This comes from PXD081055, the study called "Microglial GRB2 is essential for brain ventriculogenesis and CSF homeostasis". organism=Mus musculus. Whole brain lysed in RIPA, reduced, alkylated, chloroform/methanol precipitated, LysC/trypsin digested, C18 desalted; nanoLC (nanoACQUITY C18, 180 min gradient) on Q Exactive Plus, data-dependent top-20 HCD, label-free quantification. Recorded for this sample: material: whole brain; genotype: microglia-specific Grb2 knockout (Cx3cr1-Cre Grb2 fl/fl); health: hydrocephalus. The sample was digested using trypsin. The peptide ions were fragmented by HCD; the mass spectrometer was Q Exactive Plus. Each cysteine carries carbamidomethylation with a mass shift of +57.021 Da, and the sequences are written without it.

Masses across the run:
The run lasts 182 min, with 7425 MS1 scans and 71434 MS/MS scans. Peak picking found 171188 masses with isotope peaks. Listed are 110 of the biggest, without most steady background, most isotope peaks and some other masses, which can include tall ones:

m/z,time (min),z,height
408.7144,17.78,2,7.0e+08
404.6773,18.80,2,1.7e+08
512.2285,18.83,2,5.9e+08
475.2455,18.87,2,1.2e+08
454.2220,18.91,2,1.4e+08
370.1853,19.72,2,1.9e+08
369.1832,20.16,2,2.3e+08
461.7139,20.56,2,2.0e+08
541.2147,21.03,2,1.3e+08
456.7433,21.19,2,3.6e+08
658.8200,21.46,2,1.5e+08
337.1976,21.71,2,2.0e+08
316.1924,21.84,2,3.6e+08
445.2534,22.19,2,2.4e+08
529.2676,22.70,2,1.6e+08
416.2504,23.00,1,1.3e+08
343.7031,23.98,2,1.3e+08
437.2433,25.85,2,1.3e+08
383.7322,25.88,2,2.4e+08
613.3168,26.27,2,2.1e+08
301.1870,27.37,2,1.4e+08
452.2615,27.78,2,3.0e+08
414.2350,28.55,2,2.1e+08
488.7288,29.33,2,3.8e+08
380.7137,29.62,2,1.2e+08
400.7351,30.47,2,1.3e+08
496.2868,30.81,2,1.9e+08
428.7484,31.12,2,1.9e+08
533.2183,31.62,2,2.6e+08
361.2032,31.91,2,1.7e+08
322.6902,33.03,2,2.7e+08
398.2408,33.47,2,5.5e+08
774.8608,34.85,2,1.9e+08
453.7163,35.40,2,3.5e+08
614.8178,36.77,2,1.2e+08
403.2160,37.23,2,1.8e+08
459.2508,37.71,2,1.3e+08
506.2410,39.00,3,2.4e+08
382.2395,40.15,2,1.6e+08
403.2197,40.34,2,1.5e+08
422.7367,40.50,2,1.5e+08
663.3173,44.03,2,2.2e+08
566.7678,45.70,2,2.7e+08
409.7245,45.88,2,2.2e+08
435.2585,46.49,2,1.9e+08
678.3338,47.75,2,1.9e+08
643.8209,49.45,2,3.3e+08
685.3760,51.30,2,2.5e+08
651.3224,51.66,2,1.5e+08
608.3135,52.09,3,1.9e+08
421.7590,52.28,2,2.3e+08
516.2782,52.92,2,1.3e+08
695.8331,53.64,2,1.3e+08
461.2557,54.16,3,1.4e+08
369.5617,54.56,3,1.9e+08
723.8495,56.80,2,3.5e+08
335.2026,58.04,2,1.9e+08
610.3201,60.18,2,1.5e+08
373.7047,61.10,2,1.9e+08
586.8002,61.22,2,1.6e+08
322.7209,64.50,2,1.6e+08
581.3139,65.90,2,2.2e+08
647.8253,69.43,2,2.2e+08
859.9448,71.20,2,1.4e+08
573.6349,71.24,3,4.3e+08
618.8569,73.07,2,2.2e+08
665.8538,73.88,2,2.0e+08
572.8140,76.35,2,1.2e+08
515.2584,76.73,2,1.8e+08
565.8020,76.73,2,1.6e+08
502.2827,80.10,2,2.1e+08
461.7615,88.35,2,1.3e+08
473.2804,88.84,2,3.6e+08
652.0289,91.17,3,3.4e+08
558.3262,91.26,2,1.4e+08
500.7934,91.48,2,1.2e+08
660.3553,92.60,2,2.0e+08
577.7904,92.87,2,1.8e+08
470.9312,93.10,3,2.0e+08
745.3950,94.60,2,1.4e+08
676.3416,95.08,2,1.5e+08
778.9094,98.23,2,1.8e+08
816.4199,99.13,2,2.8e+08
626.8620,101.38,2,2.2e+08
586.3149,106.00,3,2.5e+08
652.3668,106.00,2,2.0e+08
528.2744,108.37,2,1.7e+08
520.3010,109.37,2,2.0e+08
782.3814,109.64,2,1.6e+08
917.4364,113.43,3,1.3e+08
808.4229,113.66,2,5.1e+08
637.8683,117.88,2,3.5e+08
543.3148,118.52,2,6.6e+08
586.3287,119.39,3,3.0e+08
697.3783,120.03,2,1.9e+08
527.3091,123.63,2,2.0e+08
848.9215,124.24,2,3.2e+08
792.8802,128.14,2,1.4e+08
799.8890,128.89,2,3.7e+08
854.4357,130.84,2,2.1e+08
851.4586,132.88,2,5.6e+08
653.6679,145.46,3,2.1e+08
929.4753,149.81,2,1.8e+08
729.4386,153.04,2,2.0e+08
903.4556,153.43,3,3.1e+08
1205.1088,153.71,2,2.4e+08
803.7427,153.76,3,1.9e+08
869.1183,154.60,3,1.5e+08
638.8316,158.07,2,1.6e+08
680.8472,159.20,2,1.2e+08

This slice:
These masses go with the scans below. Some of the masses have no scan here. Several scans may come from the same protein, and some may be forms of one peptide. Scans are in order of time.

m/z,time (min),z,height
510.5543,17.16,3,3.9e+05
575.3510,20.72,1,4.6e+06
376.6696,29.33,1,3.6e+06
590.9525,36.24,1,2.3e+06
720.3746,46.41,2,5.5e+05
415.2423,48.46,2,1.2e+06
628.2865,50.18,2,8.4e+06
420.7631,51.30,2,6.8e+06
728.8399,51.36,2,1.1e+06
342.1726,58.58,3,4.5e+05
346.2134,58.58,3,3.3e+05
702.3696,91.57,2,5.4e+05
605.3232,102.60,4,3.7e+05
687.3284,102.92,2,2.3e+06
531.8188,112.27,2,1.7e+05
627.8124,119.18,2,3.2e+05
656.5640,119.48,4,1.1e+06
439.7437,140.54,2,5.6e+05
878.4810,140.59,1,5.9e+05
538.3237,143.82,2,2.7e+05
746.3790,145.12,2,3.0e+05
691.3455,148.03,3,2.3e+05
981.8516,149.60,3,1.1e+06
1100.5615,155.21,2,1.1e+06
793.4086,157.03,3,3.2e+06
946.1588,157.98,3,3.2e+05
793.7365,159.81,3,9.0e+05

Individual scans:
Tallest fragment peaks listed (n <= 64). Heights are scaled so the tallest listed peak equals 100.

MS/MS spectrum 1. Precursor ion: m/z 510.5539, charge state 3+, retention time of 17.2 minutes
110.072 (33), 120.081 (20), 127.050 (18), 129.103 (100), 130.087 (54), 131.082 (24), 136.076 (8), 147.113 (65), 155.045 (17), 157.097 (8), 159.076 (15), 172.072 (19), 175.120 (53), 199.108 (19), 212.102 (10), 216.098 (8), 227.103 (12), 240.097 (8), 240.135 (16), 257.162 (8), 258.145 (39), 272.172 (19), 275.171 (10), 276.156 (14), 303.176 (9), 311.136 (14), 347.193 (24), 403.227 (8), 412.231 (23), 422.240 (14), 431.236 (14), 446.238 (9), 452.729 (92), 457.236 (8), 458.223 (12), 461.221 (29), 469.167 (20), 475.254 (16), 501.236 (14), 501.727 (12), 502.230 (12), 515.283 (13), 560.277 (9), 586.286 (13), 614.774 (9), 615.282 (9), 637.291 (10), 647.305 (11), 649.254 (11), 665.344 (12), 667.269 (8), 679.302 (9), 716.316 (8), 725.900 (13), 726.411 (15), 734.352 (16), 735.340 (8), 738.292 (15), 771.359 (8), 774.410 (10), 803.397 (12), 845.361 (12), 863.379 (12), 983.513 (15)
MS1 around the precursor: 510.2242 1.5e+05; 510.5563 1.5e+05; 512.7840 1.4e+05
Annotation: 175.120 y1, 303.176 y3, 431.236 y4, 560.277 y5, 647.305 y6, 734.352 y7, 863.379 y8, 469.167 b4, 667.269 b6, 845.361 y8-H2O, 649.254 b6-H2O, 110.072 imm(H)
Top candidate: HEDSPTESSEQGAR
P(correct): 99%
Alternative assignments: none found

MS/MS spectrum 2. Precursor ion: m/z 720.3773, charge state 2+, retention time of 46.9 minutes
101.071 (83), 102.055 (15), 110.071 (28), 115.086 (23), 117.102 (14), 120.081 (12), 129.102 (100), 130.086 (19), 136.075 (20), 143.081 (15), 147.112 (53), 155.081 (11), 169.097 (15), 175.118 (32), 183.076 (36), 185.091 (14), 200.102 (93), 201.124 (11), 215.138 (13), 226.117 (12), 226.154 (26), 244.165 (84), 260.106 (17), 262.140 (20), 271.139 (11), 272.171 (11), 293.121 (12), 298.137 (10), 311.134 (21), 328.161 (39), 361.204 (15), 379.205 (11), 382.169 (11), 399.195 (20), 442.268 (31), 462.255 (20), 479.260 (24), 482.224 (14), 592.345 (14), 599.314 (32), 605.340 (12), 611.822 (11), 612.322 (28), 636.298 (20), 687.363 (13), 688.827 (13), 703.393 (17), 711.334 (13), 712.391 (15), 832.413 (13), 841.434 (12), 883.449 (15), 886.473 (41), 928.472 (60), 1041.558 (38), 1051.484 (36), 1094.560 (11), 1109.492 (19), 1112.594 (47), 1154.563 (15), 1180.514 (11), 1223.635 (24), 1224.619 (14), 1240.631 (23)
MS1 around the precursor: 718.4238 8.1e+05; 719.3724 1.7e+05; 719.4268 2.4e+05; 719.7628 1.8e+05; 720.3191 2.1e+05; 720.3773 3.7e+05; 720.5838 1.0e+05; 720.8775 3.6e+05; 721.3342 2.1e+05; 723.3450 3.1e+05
Annotation: 147.112 y1, 262.140 y2, 361.204 y3, 462.255 y4, 712.391 y6, 928.472 y8, 1041.558 y9, 1112.594 y10, 1240.631 y11, 200.102 b2, 328.161 b3, 399.195 b4, 599.314 b6, 841.434 b8, 129.102 y1-H2O, 130.086 y1-NH3, 1223.635 y11-NH3, 611.822 y11-H2O²⁺, 612.322 y11-NH3²⁺, 183.076 b2-NH3, 311.134 b3-NH3, 382.169 b4-NH3, 711.334 b7-NH3, 201.124 internal LS, 101.071 imm(Q), 102.055 imm(E), 110.071 imm(H)
Top candidate: AQQALSELHTVDK
P(correct): 99%
Alternative assignments: none found

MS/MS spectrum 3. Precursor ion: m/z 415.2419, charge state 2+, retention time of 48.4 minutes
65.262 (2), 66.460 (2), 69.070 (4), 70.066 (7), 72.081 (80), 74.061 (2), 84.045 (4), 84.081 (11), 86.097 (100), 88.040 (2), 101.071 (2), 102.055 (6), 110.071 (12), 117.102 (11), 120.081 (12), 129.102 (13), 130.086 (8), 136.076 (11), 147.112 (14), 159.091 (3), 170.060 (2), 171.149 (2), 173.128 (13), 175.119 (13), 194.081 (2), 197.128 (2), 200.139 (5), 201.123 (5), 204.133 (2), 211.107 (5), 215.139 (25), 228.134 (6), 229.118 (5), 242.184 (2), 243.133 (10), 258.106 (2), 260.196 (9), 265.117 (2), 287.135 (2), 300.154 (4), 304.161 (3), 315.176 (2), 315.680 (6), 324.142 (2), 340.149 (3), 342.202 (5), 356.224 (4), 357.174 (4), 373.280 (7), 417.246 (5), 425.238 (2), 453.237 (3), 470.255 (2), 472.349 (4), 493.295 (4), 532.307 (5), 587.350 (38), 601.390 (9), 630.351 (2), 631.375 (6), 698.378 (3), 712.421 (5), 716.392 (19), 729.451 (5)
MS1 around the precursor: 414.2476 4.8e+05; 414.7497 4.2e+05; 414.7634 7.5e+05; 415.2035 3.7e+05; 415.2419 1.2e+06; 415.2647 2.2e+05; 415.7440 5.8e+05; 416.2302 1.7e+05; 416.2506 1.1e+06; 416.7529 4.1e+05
Annotation: 175.119 y1, 304.161 y2, 417.246 y3, 587.350 y5, 716.392 y6, 243.133 b2, 300.154 b3, 287.135 y2-NH3, 698.378 y6-H2O, 215.139 a2, 84.045 imm(E-H2O), 86.097 imm(L/I), 102.055 imm(E)
Top candidate: IEGLIER
P(correct): 98%
Alternative assignments: none found
Another precursor seems to contribute: VQEVLLK (2+, m/z 414.76): 147.112 y1, 228.134 b2, 260.196 y2, 357.174 b3, 373.280 y3, 472.349 y4, 601.390 y5, 729.451 y6

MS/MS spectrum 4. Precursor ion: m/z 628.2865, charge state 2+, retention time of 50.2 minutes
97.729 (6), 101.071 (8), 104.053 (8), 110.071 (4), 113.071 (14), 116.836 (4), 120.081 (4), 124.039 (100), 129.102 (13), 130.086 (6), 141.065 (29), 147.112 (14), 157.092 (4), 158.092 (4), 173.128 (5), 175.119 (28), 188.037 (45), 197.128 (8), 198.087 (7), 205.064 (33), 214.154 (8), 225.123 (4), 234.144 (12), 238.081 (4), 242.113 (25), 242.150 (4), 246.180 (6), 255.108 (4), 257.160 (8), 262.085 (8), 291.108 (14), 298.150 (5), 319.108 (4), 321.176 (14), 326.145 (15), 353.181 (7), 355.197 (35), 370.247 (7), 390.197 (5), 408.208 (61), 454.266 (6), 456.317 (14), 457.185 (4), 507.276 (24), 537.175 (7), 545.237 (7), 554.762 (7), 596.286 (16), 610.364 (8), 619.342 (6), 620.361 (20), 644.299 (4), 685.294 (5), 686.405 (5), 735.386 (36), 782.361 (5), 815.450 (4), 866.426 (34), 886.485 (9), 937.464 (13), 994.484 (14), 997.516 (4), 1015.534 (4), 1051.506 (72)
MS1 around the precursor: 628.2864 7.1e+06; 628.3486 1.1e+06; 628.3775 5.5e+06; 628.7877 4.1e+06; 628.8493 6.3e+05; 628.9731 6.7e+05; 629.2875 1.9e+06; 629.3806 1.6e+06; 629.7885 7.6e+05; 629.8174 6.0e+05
Annotation: 147.112 y1, 234.144 y2, 321.176 y3, 408.208 y4, 507.276 y5, 620.361 y6, 735.386 y7, 866.426 y8, 937.464 y9, 994.484 y10, 1051.506 y11, 205.064 b2, 262.085 b3, 319.108 b4, 129.102 y1-H2O, 130.086 y1-NH3, 390.197 y4-H2O, 141.065 b2-CH4SO, 198.087 b3-CH4SO, 255.108 b4-CH4SO, 326.145 b5-CH4SO, 457.185 b6-CH4SO, 685.294 b8-CH4SO, 596.286 precursor-CH4SO²⁺, 104.053 imm(M)
Top candidate: GM[Oxidation]GGAMDLVSSSK
P(correct): 99%
Alternative assignments: none found
Another precursor seems to contribute: QLQAETEPIVK (2+, m/z 628.35): 242.150 b2, 246.180 y2, 456.317 y4, 686.405 y6, 815.450 y7, 886.485 y8

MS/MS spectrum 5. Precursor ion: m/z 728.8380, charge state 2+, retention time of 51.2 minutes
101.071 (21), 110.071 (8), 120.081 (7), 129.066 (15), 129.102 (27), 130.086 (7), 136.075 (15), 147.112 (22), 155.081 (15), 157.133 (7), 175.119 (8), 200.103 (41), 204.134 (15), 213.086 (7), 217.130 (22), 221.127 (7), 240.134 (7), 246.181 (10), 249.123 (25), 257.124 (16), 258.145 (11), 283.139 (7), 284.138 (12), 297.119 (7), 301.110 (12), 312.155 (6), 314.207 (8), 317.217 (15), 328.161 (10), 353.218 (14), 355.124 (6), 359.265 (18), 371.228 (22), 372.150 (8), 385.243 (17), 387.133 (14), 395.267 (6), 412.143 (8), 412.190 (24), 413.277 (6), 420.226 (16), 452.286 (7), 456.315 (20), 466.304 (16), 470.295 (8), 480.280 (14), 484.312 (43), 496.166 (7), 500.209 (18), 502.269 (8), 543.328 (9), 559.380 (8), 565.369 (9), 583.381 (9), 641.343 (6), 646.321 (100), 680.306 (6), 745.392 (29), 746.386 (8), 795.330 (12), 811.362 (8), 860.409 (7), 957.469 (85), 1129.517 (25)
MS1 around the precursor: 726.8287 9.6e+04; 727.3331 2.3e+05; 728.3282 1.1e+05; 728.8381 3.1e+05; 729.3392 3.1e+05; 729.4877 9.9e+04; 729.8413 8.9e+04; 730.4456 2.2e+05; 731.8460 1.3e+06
Annotation: 147.112 y1, 420.226 y3, 646.321 y5, 745.392 y6, 860.409 y7, 957.469 y8, 1129.517 y10, 129.066 b2, 200.103 b3, 328.161 b4, 500.209 b6, 811.362 b9, 129.102 y1-H2O, 130.086 y1-NH3, 101.071 a2, 257.124 internal GAQ, 312.155 internal PDV, 372.150 internal AQGD, 387.133 internal PEC
Top candidate: AGAQGDPDVPECLK
P(correct): 99%
Alternative assignments: none found

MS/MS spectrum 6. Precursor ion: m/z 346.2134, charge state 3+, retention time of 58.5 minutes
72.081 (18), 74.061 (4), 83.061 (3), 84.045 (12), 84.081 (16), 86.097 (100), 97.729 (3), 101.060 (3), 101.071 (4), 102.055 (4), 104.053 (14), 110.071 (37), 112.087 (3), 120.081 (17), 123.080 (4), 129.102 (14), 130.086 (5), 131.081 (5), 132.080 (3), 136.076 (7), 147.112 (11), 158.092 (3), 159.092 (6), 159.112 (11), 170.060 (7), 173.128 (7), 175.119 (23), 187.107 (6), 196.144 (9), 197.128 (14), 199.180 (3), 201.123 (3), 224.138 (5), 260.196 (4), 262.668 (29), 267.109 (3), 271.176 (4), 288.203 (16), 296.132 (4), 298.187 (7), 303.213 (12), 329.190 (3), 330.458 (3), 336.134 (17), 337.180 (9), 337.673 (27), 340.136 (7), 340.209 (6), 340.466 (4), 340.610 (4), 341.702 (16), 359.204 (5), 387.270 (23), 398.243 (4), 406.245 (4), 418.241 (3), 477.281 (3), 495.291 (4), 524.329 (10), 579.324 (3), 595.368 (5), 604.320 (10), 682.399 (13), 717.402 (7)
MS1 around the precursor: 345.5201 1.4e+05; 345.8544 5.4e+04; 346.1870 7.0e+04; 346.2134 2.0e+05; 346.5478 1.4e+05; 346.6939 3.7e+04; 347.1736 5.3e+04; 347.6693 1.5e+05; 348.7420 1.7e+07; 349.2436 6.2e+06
Annotation: 175.119 y1, 288.203 y2, 387.270 y3, 524.329 y4, 262.668 y4²⁺, 595.368 y5, 298.187 y5²⁺, 682.399 y6, 341.702 y6²⁺, 398.243 y7²⁺, 158.092 y1-NH3, 271.176 y2-NH3, 224.138 b2-H2O, 495.291 b5-H2O, 101.071 a1, 340.209 precursor-H2O³⁺, 173.128 internal IS-CO, 201.123 internal IS, 296.132 internal SAH, 72.081 imm(V), 84.045 imm(Q-NH3), 86.097 imm(L/I), 110.071 imm(H), 112.087 imm(R-NH3)
Top candidate: QLISAHVLR
P(correct): 99%
Alternative assignments: none found

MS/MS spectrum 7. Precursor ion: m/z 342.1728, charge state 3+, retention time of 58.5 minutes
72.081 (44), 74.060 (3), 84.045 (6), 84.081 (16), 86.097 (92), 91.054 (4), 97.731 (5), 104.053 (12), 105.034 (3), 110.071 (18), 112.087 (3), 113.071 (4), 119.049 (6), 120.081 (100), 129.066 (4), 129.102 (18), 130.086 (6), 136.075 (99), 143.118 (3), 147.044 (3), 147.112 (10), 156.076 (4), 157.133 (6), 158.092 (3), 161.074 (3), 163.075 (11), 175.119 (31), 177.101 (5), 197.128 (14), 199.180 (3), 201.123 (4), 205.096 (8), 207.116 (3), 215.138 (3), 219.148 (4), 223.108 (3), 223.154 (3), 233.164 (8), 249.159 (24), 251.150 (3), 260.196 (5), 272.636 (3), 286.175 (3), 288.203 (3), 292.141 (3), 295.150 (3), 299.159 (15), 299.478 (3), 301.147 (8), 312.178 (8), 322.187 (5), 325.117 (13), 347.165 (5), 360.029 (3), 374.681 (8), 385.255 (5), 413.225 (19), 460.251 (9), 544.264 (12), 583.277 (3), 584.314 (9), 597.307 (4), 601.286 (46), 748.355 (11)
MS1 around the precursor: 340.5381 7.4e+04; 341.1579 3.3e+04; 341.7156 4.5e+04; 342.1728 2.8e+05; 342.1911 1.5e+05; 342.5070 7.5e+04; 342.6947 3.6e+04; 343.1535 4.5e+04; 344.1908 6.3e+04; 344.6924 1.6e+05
Annotation: 175.119 y1, 312.178 y2, 413.225 y3, 207.116 y3²⁺, 544.264 y4, 272.636 y4²⁺, 601.286 y5, 301.147 y5²⁺, 748.355 y6, 374.681 y6²⁺, 158.092 y1-NH3, 295.150 y2-NH3, 583.277 y5-H2O, 292.141 y5-H2O²⁺, 249.159 a2, 177.101 internal FG-CO, 205.096 internal FG, 74.060 imm(T), 86.097 imm(L/I), 104.053 imm(M), 110.071 imm(H), 112.087 imm(R-NH3), 120.081 imm(F), 136.075 imm(Y)
Top candidate: YIFGMTHR
P(correct): 99%
Alternative assignments: none found

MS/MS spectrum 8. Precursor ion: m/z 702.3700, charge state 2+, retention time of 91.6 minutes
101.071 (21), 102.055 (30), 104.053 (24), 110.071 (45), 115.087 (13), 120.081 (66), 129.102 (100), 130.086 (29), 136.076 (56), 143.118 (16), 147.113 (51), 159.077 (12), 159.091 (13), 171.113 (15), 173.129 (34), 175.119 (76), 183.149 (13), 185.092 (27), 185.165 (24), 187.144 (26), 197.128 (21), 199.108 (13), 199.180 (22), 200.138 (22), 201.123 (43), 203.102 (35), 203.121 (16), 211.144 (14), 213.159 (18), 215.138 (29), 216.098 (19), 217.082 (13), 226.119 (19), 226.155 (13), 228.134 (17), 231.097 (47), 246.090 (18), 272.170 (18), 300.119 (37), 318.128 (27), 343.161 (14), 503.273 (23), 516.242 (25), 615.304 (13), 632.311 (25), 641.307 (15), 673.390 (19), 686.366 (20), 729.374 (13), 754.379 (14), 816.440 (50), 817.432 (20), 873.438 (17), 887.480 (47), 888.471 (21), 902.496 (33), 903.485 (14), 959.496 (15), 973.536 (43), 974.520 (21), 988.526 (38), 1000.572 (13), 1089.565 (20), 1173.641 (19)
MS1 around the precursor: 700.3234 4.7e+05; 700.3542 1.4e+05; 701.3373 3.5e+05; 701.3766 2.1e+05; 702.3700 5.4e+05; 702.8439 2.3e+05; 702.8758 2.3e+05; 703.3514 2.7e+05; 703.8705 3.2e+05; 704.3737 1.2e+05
Annotation: 147.113 y1, 673.390 y6, 902.496 y8, 973.536 y9, 1173.641 y11, 231.097 b2, 318.128 b3, 129.102 y1-H2O, 130.086 y1-NH3, 300.119 b3-H2O, 203.102 a2, 101.071 imm(Q), 102.055 imm(E)
Top candidate: TESIATQAENLVK
P(correct): 99%
Alternative assignments: none found

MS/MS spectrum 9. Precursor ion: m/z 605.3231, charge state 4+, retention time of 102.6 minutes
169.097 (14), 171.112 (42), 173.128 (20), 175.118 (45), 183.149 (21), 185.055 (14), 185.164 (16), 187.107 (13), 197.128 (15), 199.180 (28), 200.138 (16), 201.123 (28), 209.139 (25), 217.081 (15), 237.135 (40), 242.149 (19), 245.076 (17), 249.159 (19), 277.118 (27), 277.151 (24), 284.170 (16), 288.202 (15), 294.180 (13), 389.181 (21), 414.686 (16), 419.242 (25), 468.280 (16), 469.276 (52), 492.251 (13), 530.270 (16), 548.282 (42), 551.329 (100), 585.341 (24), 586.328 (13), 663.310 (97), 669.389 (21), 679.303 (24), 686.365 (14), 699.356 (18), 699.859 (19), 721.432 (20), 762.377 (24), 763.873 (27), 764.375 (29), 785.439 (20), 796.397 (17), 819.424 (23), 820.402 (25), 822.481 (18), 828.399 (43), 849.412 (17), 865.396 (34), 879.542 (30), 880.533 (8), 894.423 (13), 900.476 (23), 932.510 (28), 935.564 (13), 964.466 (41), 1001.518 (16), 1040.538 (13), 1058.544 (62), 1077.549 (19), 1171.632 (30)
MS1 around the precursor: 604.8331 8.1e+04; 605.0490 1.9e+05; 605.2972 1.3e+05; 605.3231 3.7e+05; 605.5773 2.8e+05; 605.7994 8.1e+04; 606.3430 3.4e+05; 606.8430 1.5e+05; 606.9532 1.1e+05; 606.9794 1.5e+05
Annotation: 284.170 y2, 585.341 y5, 785.439 y7, 900.476 y8, 1001.518 y9, 1058.544 y10, 1171.632 y11, 586.328 y11²⁺, 171.112 b2, 242.149 b3, 1040.538 y10-H2O
Top candidate: GLAMQHPATQVLIGTDSITSLHK
P(correct): 90%
Alternative assignments: none found

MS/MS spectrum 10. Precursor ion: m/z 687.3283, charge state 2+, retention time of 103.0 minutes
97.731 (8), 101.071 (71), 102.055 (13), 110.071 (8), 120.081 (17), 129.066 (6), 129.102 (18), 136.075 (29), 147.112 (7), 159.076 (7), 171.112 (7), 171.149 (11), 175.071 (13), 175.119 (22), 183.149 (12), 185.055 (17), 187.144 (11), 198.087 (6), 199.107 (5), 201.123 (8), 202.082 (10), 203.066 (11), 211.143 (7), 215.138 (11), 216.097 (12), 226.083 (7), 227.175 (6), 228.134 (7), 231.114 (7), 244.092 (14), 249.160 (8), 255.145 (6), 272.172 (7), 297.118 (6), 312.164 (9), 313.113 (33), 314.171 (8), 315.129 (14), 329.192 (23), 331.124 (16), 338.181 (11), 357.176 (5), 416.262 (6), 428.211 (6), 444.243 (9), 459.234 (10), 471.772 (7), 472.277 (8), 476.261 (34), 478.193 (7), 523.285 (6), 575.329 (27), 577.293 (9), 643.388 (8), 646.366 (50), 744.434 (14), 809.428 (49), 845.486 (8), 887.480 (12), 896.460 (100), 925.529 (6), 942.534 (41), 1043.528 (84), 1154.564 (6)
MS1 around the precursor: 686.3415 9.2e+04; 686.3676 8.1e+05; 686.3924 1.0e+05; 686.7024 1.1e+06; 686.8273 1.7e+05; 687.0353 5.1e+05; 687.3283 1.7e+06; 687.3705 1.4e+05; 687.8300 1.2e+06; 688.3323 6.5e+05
Annotation: 175.119 y1, 272.172 y2, 329.192 y3, 476.261 y4, 575.329 y5, 646.366 y6, 809.428 y7, 896.460 y8, 1043.528 y9, 203.066 b2, 331.124 b3, 478.193 b4, 255.145 y2-NH3, 312.164 y3-NH3, 459.234 y4-NH3, 1154.564 y10-NH3, 577.293 y10-H2O²⁺, 185.055 b2-H2O, 313.113 b3-H2O, 175.071 a2, 171.112 internal AV, 198.087 internal SQ-H2O, 216.097 internal SQ, 101.071 imm(Q), 120.081 imm(F), 136.075 imm(Y)
Top candidate: DSQFSYAVFGPR
P(correct): 99%
Alternative assignments: none found
Another precursor seems to contribute: ASSSILINEAEPTTNIQIR (3+, m/z 686.37): 159.076 b2, 416.262 y3, 643.388 y5, 744.434 y6, 845.486 y7, 942.534 y8

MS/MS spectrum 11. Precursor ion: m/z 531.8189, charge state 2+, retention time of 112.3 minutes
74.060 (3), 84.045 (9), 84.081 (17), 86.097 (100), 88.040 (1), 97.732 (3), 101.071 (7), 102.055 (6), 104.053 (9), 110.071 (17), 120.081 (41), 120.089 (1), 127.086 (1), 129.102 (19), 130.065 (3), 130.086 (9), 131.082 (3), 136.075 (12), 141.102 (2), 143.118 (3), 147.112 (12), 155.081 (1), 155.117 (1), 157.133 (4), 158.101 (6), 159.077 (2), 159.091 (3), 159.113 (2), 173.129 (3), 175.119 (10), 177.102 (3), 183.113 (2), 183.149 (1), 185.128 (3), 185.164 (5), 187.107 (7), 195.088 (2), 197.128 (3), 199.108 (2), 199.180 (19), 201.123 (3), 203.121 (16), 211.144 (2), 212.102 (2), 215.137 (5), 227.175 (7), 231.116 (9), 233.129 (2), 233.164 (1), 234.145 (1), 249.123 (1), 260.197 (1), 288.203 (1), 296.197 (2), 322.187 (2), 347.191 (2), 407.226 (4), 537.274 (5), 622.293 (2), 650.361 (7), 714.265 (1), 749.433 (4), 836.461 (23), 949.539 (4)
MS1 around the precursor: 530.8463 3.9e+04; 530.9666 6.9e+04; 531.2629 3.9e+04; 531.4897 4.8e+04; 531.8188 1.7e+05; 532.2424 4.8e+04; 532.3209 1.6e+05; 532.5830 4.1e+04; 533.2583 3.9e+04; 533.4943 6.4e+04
Annotation: 175.119 y1, 322.187 y2, 537.274 y4, 650.361 y5, 749.433 y6, 836.461 y7, 949.539 y8, 227.175 b2, 296.197 b3-H2O, 199.180 a2, 159.113 internal SV-CO, 173.129 internal LS-CO, 183.113 internal LS-H2O, 187.107 internal SV, 201.123 internal LS, 84.045 imm(Q-NH3), 86.097 imm(L/I), 101.071 imm(Q), 120.081 imm(F)
Top candidate: ILSVLQSFR
P(correct): 99%
Alternative assignments: none found

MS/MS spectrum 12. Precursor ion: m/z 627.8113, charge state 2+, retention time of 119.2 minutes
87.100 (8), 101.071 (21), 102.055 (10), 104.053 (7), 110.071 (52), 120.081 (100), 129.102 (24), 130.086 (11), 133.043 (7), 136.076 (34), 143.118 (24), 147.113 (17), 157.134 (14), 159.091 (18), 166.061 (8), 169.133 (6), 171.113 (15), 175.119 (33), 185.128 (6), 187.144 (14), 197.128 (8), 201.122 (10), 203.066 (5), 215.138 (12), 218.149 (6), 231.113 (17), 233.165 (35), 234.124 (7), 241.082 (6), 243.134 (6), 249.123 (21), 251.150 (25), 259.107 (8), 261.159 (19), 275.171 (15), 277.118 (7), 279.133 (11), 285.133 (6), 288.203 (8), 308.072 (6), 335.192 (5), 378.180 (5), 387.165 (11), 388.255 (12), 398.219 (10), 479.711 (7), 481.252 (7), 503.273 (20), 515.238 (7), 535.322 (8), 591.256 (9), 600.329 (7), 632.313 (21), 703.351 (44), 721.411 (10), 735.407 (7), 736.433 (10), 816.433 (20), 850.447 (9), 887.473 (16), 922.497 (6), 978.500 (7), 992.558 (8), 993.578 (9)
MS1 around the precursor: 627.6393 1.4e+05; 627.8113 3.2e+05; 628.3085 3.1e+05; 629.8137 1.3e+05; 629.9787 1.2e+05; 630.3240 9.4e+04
Annotation: 147.113 y1, 218.149 y2, 275.171 y3, 388.255 y4, 535.322 y5, 850.447 y7, 978.500 y8, 277.118 b2, 129.102 y1-H2O, 130.086 y1-NH3, 201.122 y2-NH3, 259.107 b2-H2O, 387.165 b3-H2O, 102.055 a1, 249.123 a2, 591.256 internal FQEW, 101.071 imm(Q), 120.081 imm(F), 159.091 imm(W)
Top candidate: EFQEWFLGAK
P(correct): 99%
Alternative assignments: none found

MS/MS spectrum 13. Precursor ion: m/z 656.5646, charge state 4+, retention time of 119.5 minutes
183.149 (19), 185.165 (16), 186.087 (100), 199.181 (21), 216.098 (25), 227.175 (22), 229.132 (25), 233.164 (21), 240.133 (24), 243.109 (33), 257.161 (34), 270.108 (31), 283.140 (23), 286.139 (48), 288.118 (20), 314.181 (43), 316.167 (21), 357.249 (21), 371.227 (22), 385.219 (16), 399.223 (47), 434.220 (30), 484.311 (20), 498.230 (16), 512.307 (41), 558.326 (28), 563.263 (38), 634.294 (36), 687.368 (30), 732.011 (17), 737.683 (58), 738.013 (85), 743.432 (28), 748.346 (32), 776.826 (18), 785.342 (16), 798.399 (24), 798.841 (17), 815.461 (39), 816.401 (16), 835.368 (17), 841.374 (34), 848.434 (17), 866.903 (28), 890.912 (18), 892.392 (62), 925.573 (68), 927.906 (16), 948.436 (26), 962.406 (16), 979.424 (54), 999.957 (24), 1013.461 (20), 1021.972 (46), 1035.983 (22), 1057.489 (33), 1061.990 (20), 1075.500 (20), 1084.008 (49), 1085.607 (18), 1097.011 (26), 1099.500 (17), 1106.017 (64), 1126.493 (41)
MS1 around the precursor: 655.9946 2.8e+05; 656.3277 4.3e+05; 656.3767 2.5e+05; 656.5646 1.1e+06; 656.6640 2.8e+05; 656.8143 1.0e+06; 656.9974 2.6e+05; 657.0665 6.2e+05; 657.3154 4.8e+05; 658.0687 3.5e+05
Annotation: 357.249 y3, 558.326 y6, 866.903 y17²⁺, 948.436 y18²⁺, 1021.972 y19²⁺, 1057.489 y20²⁺, 1106.017 y21²⁺, 186.087 b3, 835.368 y8-H2O, 1013.461 y19-NH3²⁺, 1097.011 y21-H2O²⁺, 243.109 internal GGAG, 316.167 internal PAF, 371.227 internal GTLV
Top candidate: AGGAGVPAFYTSTGYGTLVQEGGSPIK, carrying a calcium ion in place of two protons (+37.947 Da) at an undetermined site
P(correct): 40%
Alternative assignments: none found

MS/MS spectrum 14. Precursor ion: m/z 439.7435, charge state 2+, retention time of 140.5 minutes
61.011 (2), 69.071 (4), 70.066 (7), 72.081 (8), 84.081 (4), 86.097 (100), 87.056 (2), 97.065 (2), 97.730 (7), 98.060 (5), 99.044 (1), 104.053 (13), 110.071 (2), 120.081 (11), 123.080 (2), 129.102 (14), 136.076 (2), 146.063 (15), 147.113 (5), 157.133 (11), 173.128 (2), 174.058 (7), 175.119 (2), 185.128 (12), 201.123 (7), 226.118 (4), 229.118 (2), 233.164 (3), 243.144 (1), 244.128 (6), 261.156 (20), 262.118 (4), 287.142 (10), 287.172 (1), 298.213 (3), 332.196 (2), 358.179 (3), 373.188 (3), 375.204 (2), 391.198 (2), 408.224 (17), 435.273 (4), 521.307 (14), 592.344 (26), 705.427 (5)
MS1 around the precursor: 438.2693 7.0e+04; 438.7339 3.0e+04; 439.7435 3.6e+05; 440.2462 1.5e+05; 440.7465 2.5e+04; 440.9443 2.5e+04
Annotation: 147.113 y1, 261.156 y2, 408.224 y3, 521.307 y4, 592.344 y5, 705.427 y6, 174.058 b1, 287.142 b2, 358.179 b3, 129.102 y1-H2O, 243.144 y2-H2O, 244.128 y2-NH3, 391.198 y3-NH3, 146.063 a1, 157.133 internal IA-CO, 185.128 internal IA, 262.118 internal FN, 298.213 internal IAL, 332.196 internal ALF, 375.204 internal LFN, 84.081 imm(K-NH3), 86.097 imm(L/I), 87.056 imm(N), 104.053 imm(M), 120.081 imm(F)
Top candidate: [Acetyl]-MIALFNK
P(correct): 99%
Alternative assignments: none found

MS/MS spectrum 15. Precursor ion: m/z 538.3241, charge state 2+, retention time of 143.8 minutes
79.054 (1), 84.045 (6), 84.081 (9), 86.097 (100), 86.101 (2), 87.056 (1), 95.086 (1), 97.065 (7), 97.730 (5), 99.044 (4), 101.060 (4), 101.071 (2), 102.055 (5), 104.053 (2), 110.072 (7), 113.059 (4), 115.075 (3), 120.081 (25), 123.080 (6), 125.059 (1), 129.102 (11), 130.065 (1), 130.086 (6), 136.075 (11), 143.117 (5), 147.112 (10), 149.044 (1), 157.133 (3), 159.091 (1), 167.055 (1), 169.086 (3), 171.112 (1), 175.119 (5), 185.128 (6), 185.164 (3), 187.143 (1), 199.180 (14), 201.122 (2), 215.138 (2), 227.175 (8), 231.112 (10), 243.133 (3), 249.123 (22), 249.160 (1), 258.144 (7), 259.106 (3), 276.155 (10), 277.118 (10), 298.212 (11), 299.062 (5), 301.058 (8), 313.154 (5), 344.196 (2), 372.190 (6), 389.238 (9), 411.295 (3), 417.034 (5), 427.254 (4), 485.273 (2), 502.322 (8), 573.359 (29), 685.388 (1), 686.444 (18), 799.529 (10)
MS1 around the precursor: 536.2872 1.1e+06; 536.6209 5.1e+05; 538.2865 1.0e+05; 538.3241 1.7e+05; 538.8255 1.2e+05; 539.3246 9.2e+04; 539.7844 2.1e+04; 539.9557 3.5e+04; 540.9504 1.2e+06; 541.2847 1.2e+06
Annotation: 147.112 y1, 276.155 y2, 389.238 y3, 502.322 y4, 573.359 y5, 686.444 y6, 799.529 y7, 277.118 b2, 129.102 y1-H2O, 130.086 y1-NH3, 258.144 y2-H2O, 259.106 b2-H2O, 372.190 b3-H2O, 485.273 b4-H2O, 102.055 a1, 249.123 a2, 157.133 internal IA-CO, 185.128 internal IA, 199.180 internal LI-CO, 215.138 internal LE-CO, 227.175 internal LI, 243.133 internal LE, 298.212 internal LIA, 411.295 internal LIAL, 427.254 internal ALLE, 84.045 imm(E-H2O), 84.081 imm(K-NH3), 86.097 imm(L/I), 120.081 imm(F)
Top candidate: EFLIALLEK
P(correct): 99%
Alternative assignments: none found

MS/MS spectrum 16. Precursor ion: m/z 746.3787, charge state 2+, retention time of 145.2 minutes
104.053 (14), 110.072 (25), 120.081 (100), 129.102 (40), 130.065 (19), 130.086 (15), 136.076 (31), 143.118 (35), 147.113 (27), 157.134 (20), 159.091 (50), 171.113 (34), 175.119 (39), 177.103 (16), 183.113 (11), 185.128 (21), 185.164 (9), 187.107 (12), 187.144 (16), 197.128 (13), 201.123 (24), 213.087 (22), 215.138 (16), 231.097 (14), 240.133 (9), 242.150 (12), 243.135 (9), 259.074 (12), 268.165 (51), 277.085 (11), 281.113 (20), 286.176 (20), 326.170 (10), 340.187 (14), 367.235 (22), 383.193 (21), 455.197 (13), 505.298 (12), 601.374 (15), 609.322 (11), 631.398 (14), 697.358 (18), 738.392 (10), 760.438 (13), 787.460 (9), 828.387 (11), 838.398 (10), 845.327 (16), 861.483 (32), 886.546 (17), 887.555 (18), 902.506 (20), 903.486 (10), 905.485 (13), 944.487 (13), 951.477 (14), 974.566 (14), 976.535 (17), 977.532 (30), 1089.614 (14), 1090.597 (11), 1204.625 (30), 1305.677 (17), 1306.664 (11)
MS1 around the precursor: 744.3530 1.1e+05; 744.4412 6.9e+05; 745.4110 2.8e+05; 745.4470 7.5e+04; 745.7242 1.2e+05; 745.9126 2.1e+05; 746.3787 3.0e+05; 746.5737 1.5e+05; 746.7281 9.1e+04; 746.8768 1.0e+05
Annotation: 175.119 y1, 631.398 y5, 760.438 y6, 861.483 y7, 974.566 y8, 1089.614 y9, 1204.625 y10, 1305.677 y11, 104.053 imm(M), 159.091 imm(W)
Top candidate: WTDDLTELMLVR
P(correct): 99%
Alternative assignments: none found

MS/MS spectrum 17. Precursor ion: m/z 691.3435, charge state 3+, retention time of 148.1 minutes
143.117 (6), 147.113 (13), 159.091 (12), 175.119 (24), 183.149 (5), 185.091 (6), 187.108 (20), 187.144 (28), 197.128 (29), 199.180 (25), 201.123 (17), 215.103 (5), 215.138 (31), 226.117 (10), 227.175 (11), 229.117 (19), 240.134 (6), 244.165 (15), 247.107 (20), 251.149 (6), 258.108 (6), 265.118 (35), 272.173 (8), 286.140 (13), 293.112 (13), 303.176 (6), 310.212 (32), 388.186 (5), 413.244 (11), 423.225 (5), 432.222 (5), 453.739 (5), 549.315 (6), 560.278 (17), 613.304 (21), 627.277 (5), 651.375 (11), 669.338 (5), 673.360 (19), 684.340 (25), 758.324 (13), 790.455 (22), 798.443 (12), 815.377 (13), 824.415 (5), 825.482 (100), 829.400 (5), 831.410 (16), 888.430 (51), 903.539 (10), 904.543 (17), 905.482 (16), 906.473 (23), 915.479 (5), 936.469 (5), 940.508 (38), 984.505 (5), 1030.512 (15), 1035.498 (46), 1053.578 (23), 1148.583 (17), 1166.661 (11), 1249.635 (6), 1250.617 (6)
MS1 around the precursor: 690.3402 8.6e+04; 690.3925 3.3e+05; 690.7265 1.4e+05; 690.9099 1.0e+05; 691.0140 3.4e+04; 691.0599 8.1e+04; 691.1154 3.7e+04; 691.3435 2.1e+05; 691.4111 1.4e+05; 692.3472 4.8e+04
Annotation: 175.119 y1, 613.304 y5, 684.340 y6, 831.410 y7, 888.430 y8, 1035.498 y9, 1148.583 y10, 1249.635 y11, 293.112 b2, 824.415 y15-H2O²⁺, 388.186 b3-H2O, 265.118 a2
Top candidate: EYIDVTTTLFGFATEAHR picked at isotope +1
P(correct): 99%
Alternative assignments: none found

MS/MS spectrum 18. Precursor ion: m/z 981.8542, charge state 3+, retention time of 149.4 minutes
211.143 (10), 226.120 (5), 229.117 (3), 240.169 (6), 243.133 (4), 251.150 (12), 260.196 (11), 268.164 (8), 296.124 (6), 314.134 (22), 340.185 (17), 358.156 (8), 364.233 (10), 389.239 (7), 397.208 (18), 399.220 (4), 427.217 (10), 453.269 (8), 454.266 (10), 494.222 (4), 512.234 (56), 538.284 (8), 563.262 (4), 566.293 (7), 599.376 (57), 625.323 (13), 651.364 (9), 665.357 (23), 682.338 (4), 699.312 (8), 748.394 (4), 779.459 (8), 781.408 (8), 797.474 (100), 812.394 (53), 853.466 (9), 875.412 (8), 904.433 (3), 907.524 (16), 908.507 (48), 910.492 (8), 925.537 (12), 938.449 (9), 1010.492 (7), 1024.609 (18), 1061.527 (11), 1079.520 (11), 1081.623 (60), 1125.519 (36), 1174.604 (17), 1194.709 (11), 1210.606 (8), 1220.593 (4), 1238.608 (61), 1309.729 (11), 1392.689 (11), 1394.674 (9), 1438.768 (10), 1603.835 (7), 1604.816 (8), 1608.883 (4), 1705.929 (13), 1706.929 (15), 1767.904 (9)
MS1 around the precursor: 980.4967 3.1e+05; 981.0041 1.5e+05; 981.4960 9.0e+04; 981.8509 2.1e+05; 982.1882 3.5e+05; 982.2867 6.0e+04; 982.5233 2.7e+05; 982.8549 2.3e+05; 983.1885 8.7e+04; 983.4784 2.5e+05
Annotation: 260.196 y2, 389.239 y3, 599.376 y5, 797.474 y7, 925.537 y8, 1024.609 y9, 1081.623 y10, 1194.709 y11, 1309.729 y12, 1438.768 y13, 1608.883 y15, 1705.929 y16, 853.466 y16²⁺, 251.150 b2, 364.233 b3, 566.293 b5, 665.357 b6, 812.394 b7, 1010.492 b9, 1125.519 b10, 563.262 b10²⁺, 1238.608 b11, 1392.689 b13, 875.412 b16²⁺, 779.459 y7-H2O, 907.524 y8-H2O, 908.507 y8-NH3, 454.266 y8-H2O²⁺, 748.394 b7-CH4SO, 1061.527 b10-CH4SO, 1174.604 b11-CH4SO, 1220.593 b11-H2O, 1210.606 a11, 211.143 internal LP, 226.120 internal QP, 229.117 internal DL, 243.133 internal LE, 268.164 internal LPG, 296.124 internal PTD-H2O, 314.134 internal PTD, 340.185 internal PLE, 397.208 internal PGLE, 427.217 internal PTDL, 453.269 internal PLEL, 512.234 internal PGLED, 538.284 internal PTPLE, 1706.929 y16+i
Top candidate: IHISDVM[Oxidation]PTDLPGLEDLGVQPTPLELK
P(correct): 99%
Alternative assignments: none found

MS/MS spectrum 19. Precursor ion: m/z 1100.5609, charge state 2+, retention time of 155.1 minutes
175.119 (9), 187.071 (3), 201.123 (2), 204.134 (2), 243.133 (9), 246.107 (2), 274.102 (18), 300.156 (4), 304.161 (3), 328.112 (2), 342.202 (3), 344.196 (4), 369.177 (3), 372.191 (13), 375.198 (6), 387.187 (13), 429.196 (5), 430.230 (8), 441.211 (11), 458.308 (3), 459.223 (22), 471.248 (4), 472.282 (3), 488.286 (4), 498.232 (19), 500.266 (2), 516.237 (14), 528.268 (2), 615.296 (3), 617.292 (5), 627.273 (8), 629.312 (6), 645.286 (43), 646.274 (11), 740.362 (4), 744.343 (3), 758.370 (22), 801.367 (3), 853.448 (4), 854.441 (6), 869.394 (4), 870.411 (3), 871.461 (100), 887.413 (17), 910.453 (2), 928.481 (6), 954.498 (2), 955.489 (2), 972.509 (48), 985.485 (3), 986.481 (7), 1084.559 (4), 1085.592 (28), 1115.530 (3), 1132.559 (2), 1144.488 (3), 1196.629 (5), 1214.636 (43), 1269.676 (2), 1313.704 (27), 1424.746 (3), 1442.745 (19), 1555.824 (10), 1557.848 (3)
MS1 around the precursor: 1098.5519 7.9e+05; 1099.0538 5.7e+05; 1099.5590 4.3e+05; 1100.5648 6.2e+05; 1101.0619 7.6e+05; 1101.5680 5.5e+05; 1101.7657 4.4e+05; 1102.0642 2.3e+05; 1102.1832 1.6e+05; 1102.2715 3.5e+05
Annotation: 175.119 y1, 304.161 y2, 375.198 y3, 488.286 y4, 871.461 y8, 972.509 y9, 1085.592 y10, 1214.636 y11, 1313.704 y12, 1442.745 y13, 1555.824 y14, 372.191 b3, 459.223 b4, 645.286 b6, 758.370 b7, 887.413 b8, 986.481 b9, 1115.530 b10, 853.448 y8-H2O, 854.441 y8-NH3, 954.498 y9-H2O, 955.489 y9-NH3, 1196.629 y11-H2O, 1424.746 y13-H2O, 441.211 b4-H2O, 498.232 b5-H2O, 627.273 b6-H2O, 740.362 b7-H2O, 869.394 b8-H2O, 344.196 a3, 617.292 a6, 187.071 internal GE, 201.123 internal LS, 243.133 internal EL, 274.102 internal SGE, 300.156 internal GEL, 342.202 internal LEV, 387.187 internal LSGE, 429.196 internal GELE, 471.248 internal ELEV
Top candidate: [Gln->pyro-Glu]-QFLSGELEVELTPQGTLAER
P(correct): 99%
Alternative assignments: none found

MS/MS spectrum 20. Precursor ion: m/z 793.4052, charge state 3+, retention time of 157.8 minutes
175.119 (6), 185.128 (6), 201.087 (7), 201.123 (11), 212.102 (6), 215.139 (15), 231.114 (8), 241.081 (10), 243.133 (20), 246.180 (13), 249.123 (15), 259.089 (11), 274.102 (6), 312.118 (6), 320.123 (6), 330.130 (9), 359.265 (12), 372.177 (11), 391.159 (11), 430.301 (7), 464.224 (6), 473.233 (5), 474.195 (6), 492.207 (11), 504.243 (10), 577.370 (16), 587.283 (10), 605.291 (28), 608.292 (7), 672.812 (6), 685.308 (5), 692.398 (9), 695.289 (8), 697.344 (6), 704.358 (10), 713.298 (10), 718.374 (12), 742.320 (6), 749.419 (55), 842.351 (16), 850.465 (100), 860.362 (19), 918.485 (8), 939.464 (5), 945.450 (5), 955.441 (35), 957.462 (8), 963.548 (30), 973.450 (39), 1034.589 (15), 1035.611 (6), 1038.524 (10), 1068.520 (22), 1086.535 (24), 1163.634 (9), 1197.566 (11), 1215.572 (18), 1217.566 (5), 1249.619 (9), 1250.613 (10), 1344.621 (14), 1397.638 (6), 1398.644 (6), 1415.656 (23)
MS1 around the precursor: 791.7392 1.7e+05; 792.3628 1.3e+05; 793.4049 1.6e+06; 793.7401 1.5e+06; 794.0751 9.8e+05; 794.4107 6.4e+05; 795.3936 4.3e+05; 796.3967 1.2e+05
Annotation: 246.180 y2, 359.265 y3, 430.301 y4, 577.370 y5, 692.398 y6, 749.419 y7, 850.465 y8, 963.548 y9, 1034.589 y10, 1163.634 y11, 391.159 b3, 713.298 b6, 860.362 b7, 973.450 b8, 1086.535 b9, 1215.572 b10, 608.292 b10²⁺, 1344.621 b11, 672.812 b11²⁺, 1415.656 b12, 695.289 b6-H2O, 842.351 b7-H2O, 955.441 b8-H2O, 1068.520 b9-H2O, 1197.566 b10-H2O, 1397.638 b12-H2O, 249.123 a2, 685.308 a6, 945.450 a8, 185.128 internal AI, 201.087 internal EA, 215.139 internal IT, 241.081 internal EE-H2O, 243.133 internal LE, 259.089 internal EE, 274.102 internal TGD, 312.118 internal EEA-H2O, 320.123 internal GDF, 330.130 internal EEA, 372.177 internal LEE, 1398.644 b12-H2O+i
Top candidate: EFNGQHFILEEAITGDFALVK
P(correct): 99%
Alternative assignments: none found

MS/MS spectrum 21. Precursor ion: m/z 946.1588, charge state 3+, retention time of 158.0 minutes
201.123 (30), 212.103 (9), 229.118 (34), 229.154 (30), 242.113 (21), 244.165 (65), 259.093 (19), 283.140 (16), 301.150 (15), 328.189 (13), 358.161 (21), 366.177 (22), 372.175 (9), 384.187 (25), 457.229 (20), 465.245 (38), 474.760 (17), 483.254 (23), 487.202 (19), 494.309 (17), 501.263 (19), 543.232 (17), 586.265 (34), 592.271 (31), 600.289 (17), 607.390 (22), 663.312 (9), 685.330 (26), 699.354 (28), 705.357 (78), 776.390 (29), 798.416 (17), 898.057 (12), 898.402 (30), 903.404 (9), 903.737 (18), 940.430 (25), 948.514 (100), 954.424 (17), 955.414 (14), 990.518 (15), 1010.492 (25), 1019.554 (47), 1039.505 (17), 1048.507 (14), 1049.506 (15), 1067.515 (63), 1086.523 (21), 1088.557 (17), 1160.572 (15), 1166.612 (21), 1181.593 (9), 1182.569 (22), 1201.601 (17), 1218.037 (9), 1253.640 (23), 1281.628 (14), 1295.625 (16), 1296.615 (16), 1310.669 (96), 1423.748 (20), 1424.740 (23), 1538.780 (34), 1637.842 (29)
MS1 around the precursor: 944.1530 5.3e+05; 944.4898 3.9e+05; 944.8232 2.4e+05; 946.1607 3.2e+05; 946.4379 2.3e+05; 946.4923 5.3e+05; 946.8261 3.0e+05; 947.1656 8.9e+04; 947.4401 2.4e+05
Annotation: 244.165 y2, 494.309 y4, 607.390 y5, 948.514 y8, 474.760 y8²⁺, 1019.554 y9, 1166.612 y10, 1253.640 y11, 1310.669 y12, 1423.748 y13, 1538.780 y14, 1637.842 y15, 301.150 b4, 501.263 b6, 1086.523 b11, 283.140 b4-H2O, 384.187 b5-H2O, 483.254 b6-H2O, 1181.593 b12-H2O, 358.161 internal EVE, 366.177 internal DIH, 372.175 internal EEI, 457.229 internal VEVE, 487.202 internal EVEE, 592.271 internal PEDIH, 705.357 internal PEDIHI, 1424.740 y13+i
Top candidate: AAGTTVVEVEEIVDIGSFAPEDIHIPK
P(correct): 99%
Alternative assignments: none found

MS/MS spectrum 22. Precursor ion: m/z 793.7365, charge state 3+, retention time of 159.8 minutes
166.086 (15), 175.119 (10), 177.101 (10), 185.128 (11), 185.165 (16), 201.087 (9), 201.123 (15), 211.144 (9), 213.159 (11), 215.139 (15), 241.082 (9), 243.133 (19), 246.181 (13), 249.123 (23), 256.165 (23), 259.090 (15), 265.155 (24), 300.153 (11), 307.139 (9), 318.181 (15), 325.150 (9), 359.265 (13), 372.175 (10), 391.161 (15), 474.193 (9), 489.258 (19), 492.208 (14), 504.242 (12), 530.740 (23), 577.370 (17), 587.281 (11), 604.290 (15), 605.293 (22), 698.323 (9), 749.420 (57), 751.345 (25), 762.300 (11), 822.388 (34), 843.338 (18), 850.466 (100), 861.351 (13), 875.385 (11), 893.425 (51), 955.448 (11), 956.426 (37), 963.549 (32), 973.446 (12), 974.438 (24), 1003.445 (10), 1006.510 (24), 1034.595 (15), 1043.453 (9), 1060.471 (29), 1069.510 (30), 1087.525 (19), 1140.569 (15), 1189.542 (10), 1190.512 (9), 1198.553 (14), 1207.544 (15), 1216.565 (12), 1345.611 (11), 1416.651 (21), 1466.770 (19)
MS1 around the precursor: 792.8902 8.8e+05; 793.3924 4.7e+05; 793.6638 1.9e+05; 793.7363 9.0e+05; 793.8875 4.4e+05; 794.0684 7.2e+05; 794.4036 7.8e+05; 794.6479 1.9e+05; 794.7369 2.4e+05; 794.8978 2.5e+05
Compared with scan 20, this peptide measures about 0.99 Da heavier. Shared peaks include that scan's y2, y3, y5, y7, y8, y9 and y10. Moved by the same mass: scan 20's b7 to 861.351, b8 to 974.438, b9 to 1087.525, b10 to 1216.565, b11 to 1345.611.
Annotation: 246.181 y2, 359.265 y3, 577.370 y5, 749.420 y7, 850.466 y8, 963.549 y9, 1034.595 y10, 861.351 b7, 974.438 b8, 1087.525 b9, 1216.565 b10, 1345.611 b11, 1416.651 b12, 843.338 b7-H2O, 956.426 b8-H2O, 1069.510 b9-H2O, 1198.553 b10-H2O, 249.123 a2, 372.175 internal LEE, 391.161 internal GDFA
Top candidate: EFN[Deamidated]GQHFILEEAITGDFALVK
P(correct): 85%
Alternative assignments: EFNGQ[Deamidated]HFILEEAITGDFALVK (confidence 15%)

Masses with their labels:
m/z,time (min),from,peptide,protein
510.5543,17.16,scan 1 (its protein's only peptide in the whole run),HEDSPTESSEQGAR,Ppp1r13b (rests on one peptide)
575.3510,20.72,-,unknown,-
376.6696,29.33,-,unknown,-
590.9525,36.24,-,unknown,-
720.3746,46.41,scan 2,AQQALSELHTVDK,Ubr4
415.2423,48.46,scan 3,IEGLIER,Cul3
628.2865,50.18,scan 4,GM[Oxidation]GGAMDLVSSSK,Oxct1
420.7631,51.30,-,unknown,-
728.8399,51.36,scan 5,AGAQGDPDVPECLK,Ubr4
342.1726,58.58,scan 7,YIFGMTHR,Ndufa9
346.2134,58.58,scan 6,QLISAHVLR,Ubr4
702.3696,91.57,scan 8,TESIATQAENLVK,Syne1
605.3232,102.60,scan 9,GLAMQHPATQVLIGTDSITSLHK,Ubr4
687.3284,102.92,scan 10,DSQFSYAVFGPR,Igsf8
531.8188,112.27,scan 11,ILSVLQSFR,Kbtbd3
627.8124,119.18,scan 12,EFQEWFLGAK,Syne1
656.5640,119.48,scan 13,"AGGAGVPAFYTSTGYGTLVQEGGSPIK plus a calcium ion in place of two protons (+37.947 Da), site not determined (only a guess)","Oxct1, if the peptide is right"
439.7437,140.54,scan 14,[Acetyl]-MIALFNK,Arl8a
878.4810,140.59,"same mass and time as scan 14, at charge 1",[Acetyl]-MIALFNK,Arl8a
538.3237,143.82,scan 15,EFLIALLEK,Dnajc13
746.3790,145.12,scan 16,WTDDLTELMLVR,Syne1
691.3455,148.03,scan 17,EYIDVTTTLFGFATEAHR picked at isotope +1,Syne1
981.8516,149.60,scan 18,IHISDVM[Oxidation]PTDLPGLEDLGVQPTPLELK,Ndufa9
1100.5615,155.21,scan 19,[Gln->pyro-Glu]-QFLSGELEVELTPQGTLAER,Oxct1
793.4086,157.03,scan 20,EFNGQHFILEEAITGDFALVK,Oxct1
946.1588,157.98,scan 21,AAGTTVVEVEEIVDIGSFAPEDIHIPK,Oxct1
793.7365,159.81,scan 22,EFN[Deamidated]GQHFILEEAITGDFALVK (site uncertain),Oxct1

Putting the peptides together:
- Scans 2, 5, 6 and 9: 4 peptides of E3 ubiquitin-protein ligase UBR4 (Ubr4, A2AN08). These scans cover residues 768-781, 1836-1848, 1885-1893 and 4725-4747 of its 5180 residues.
- Scans 4, 19, 20, 21 and 22: 4 peptides of Succinyl-CoA:3-ketoacid coenzyme A transferase 1, mitochondrial (Oxct1, Q9D0K2). These scans cover residues 125-144, 191-211, 237-263 and 422-434 of its 520 residues. Scan 13 may belong here too.
- Scans 7 and 18: 2 peptides of NADH dehydrogenase [ubiquinone] 1 alpha subcomplex subunit 9, mitochondrial (Ndufa9, Q9DC69). These scans cover residues 279-286 and 322-348 of its 377 residues.
- Scans 8, 12, 16 and 17: 4 peptides of Nesprin-1 (Syne1, Q6ZWR6). These scans cover residues 712-729, 1387-1399, 2415-2424 and 7727-7738 of its 8799 residues.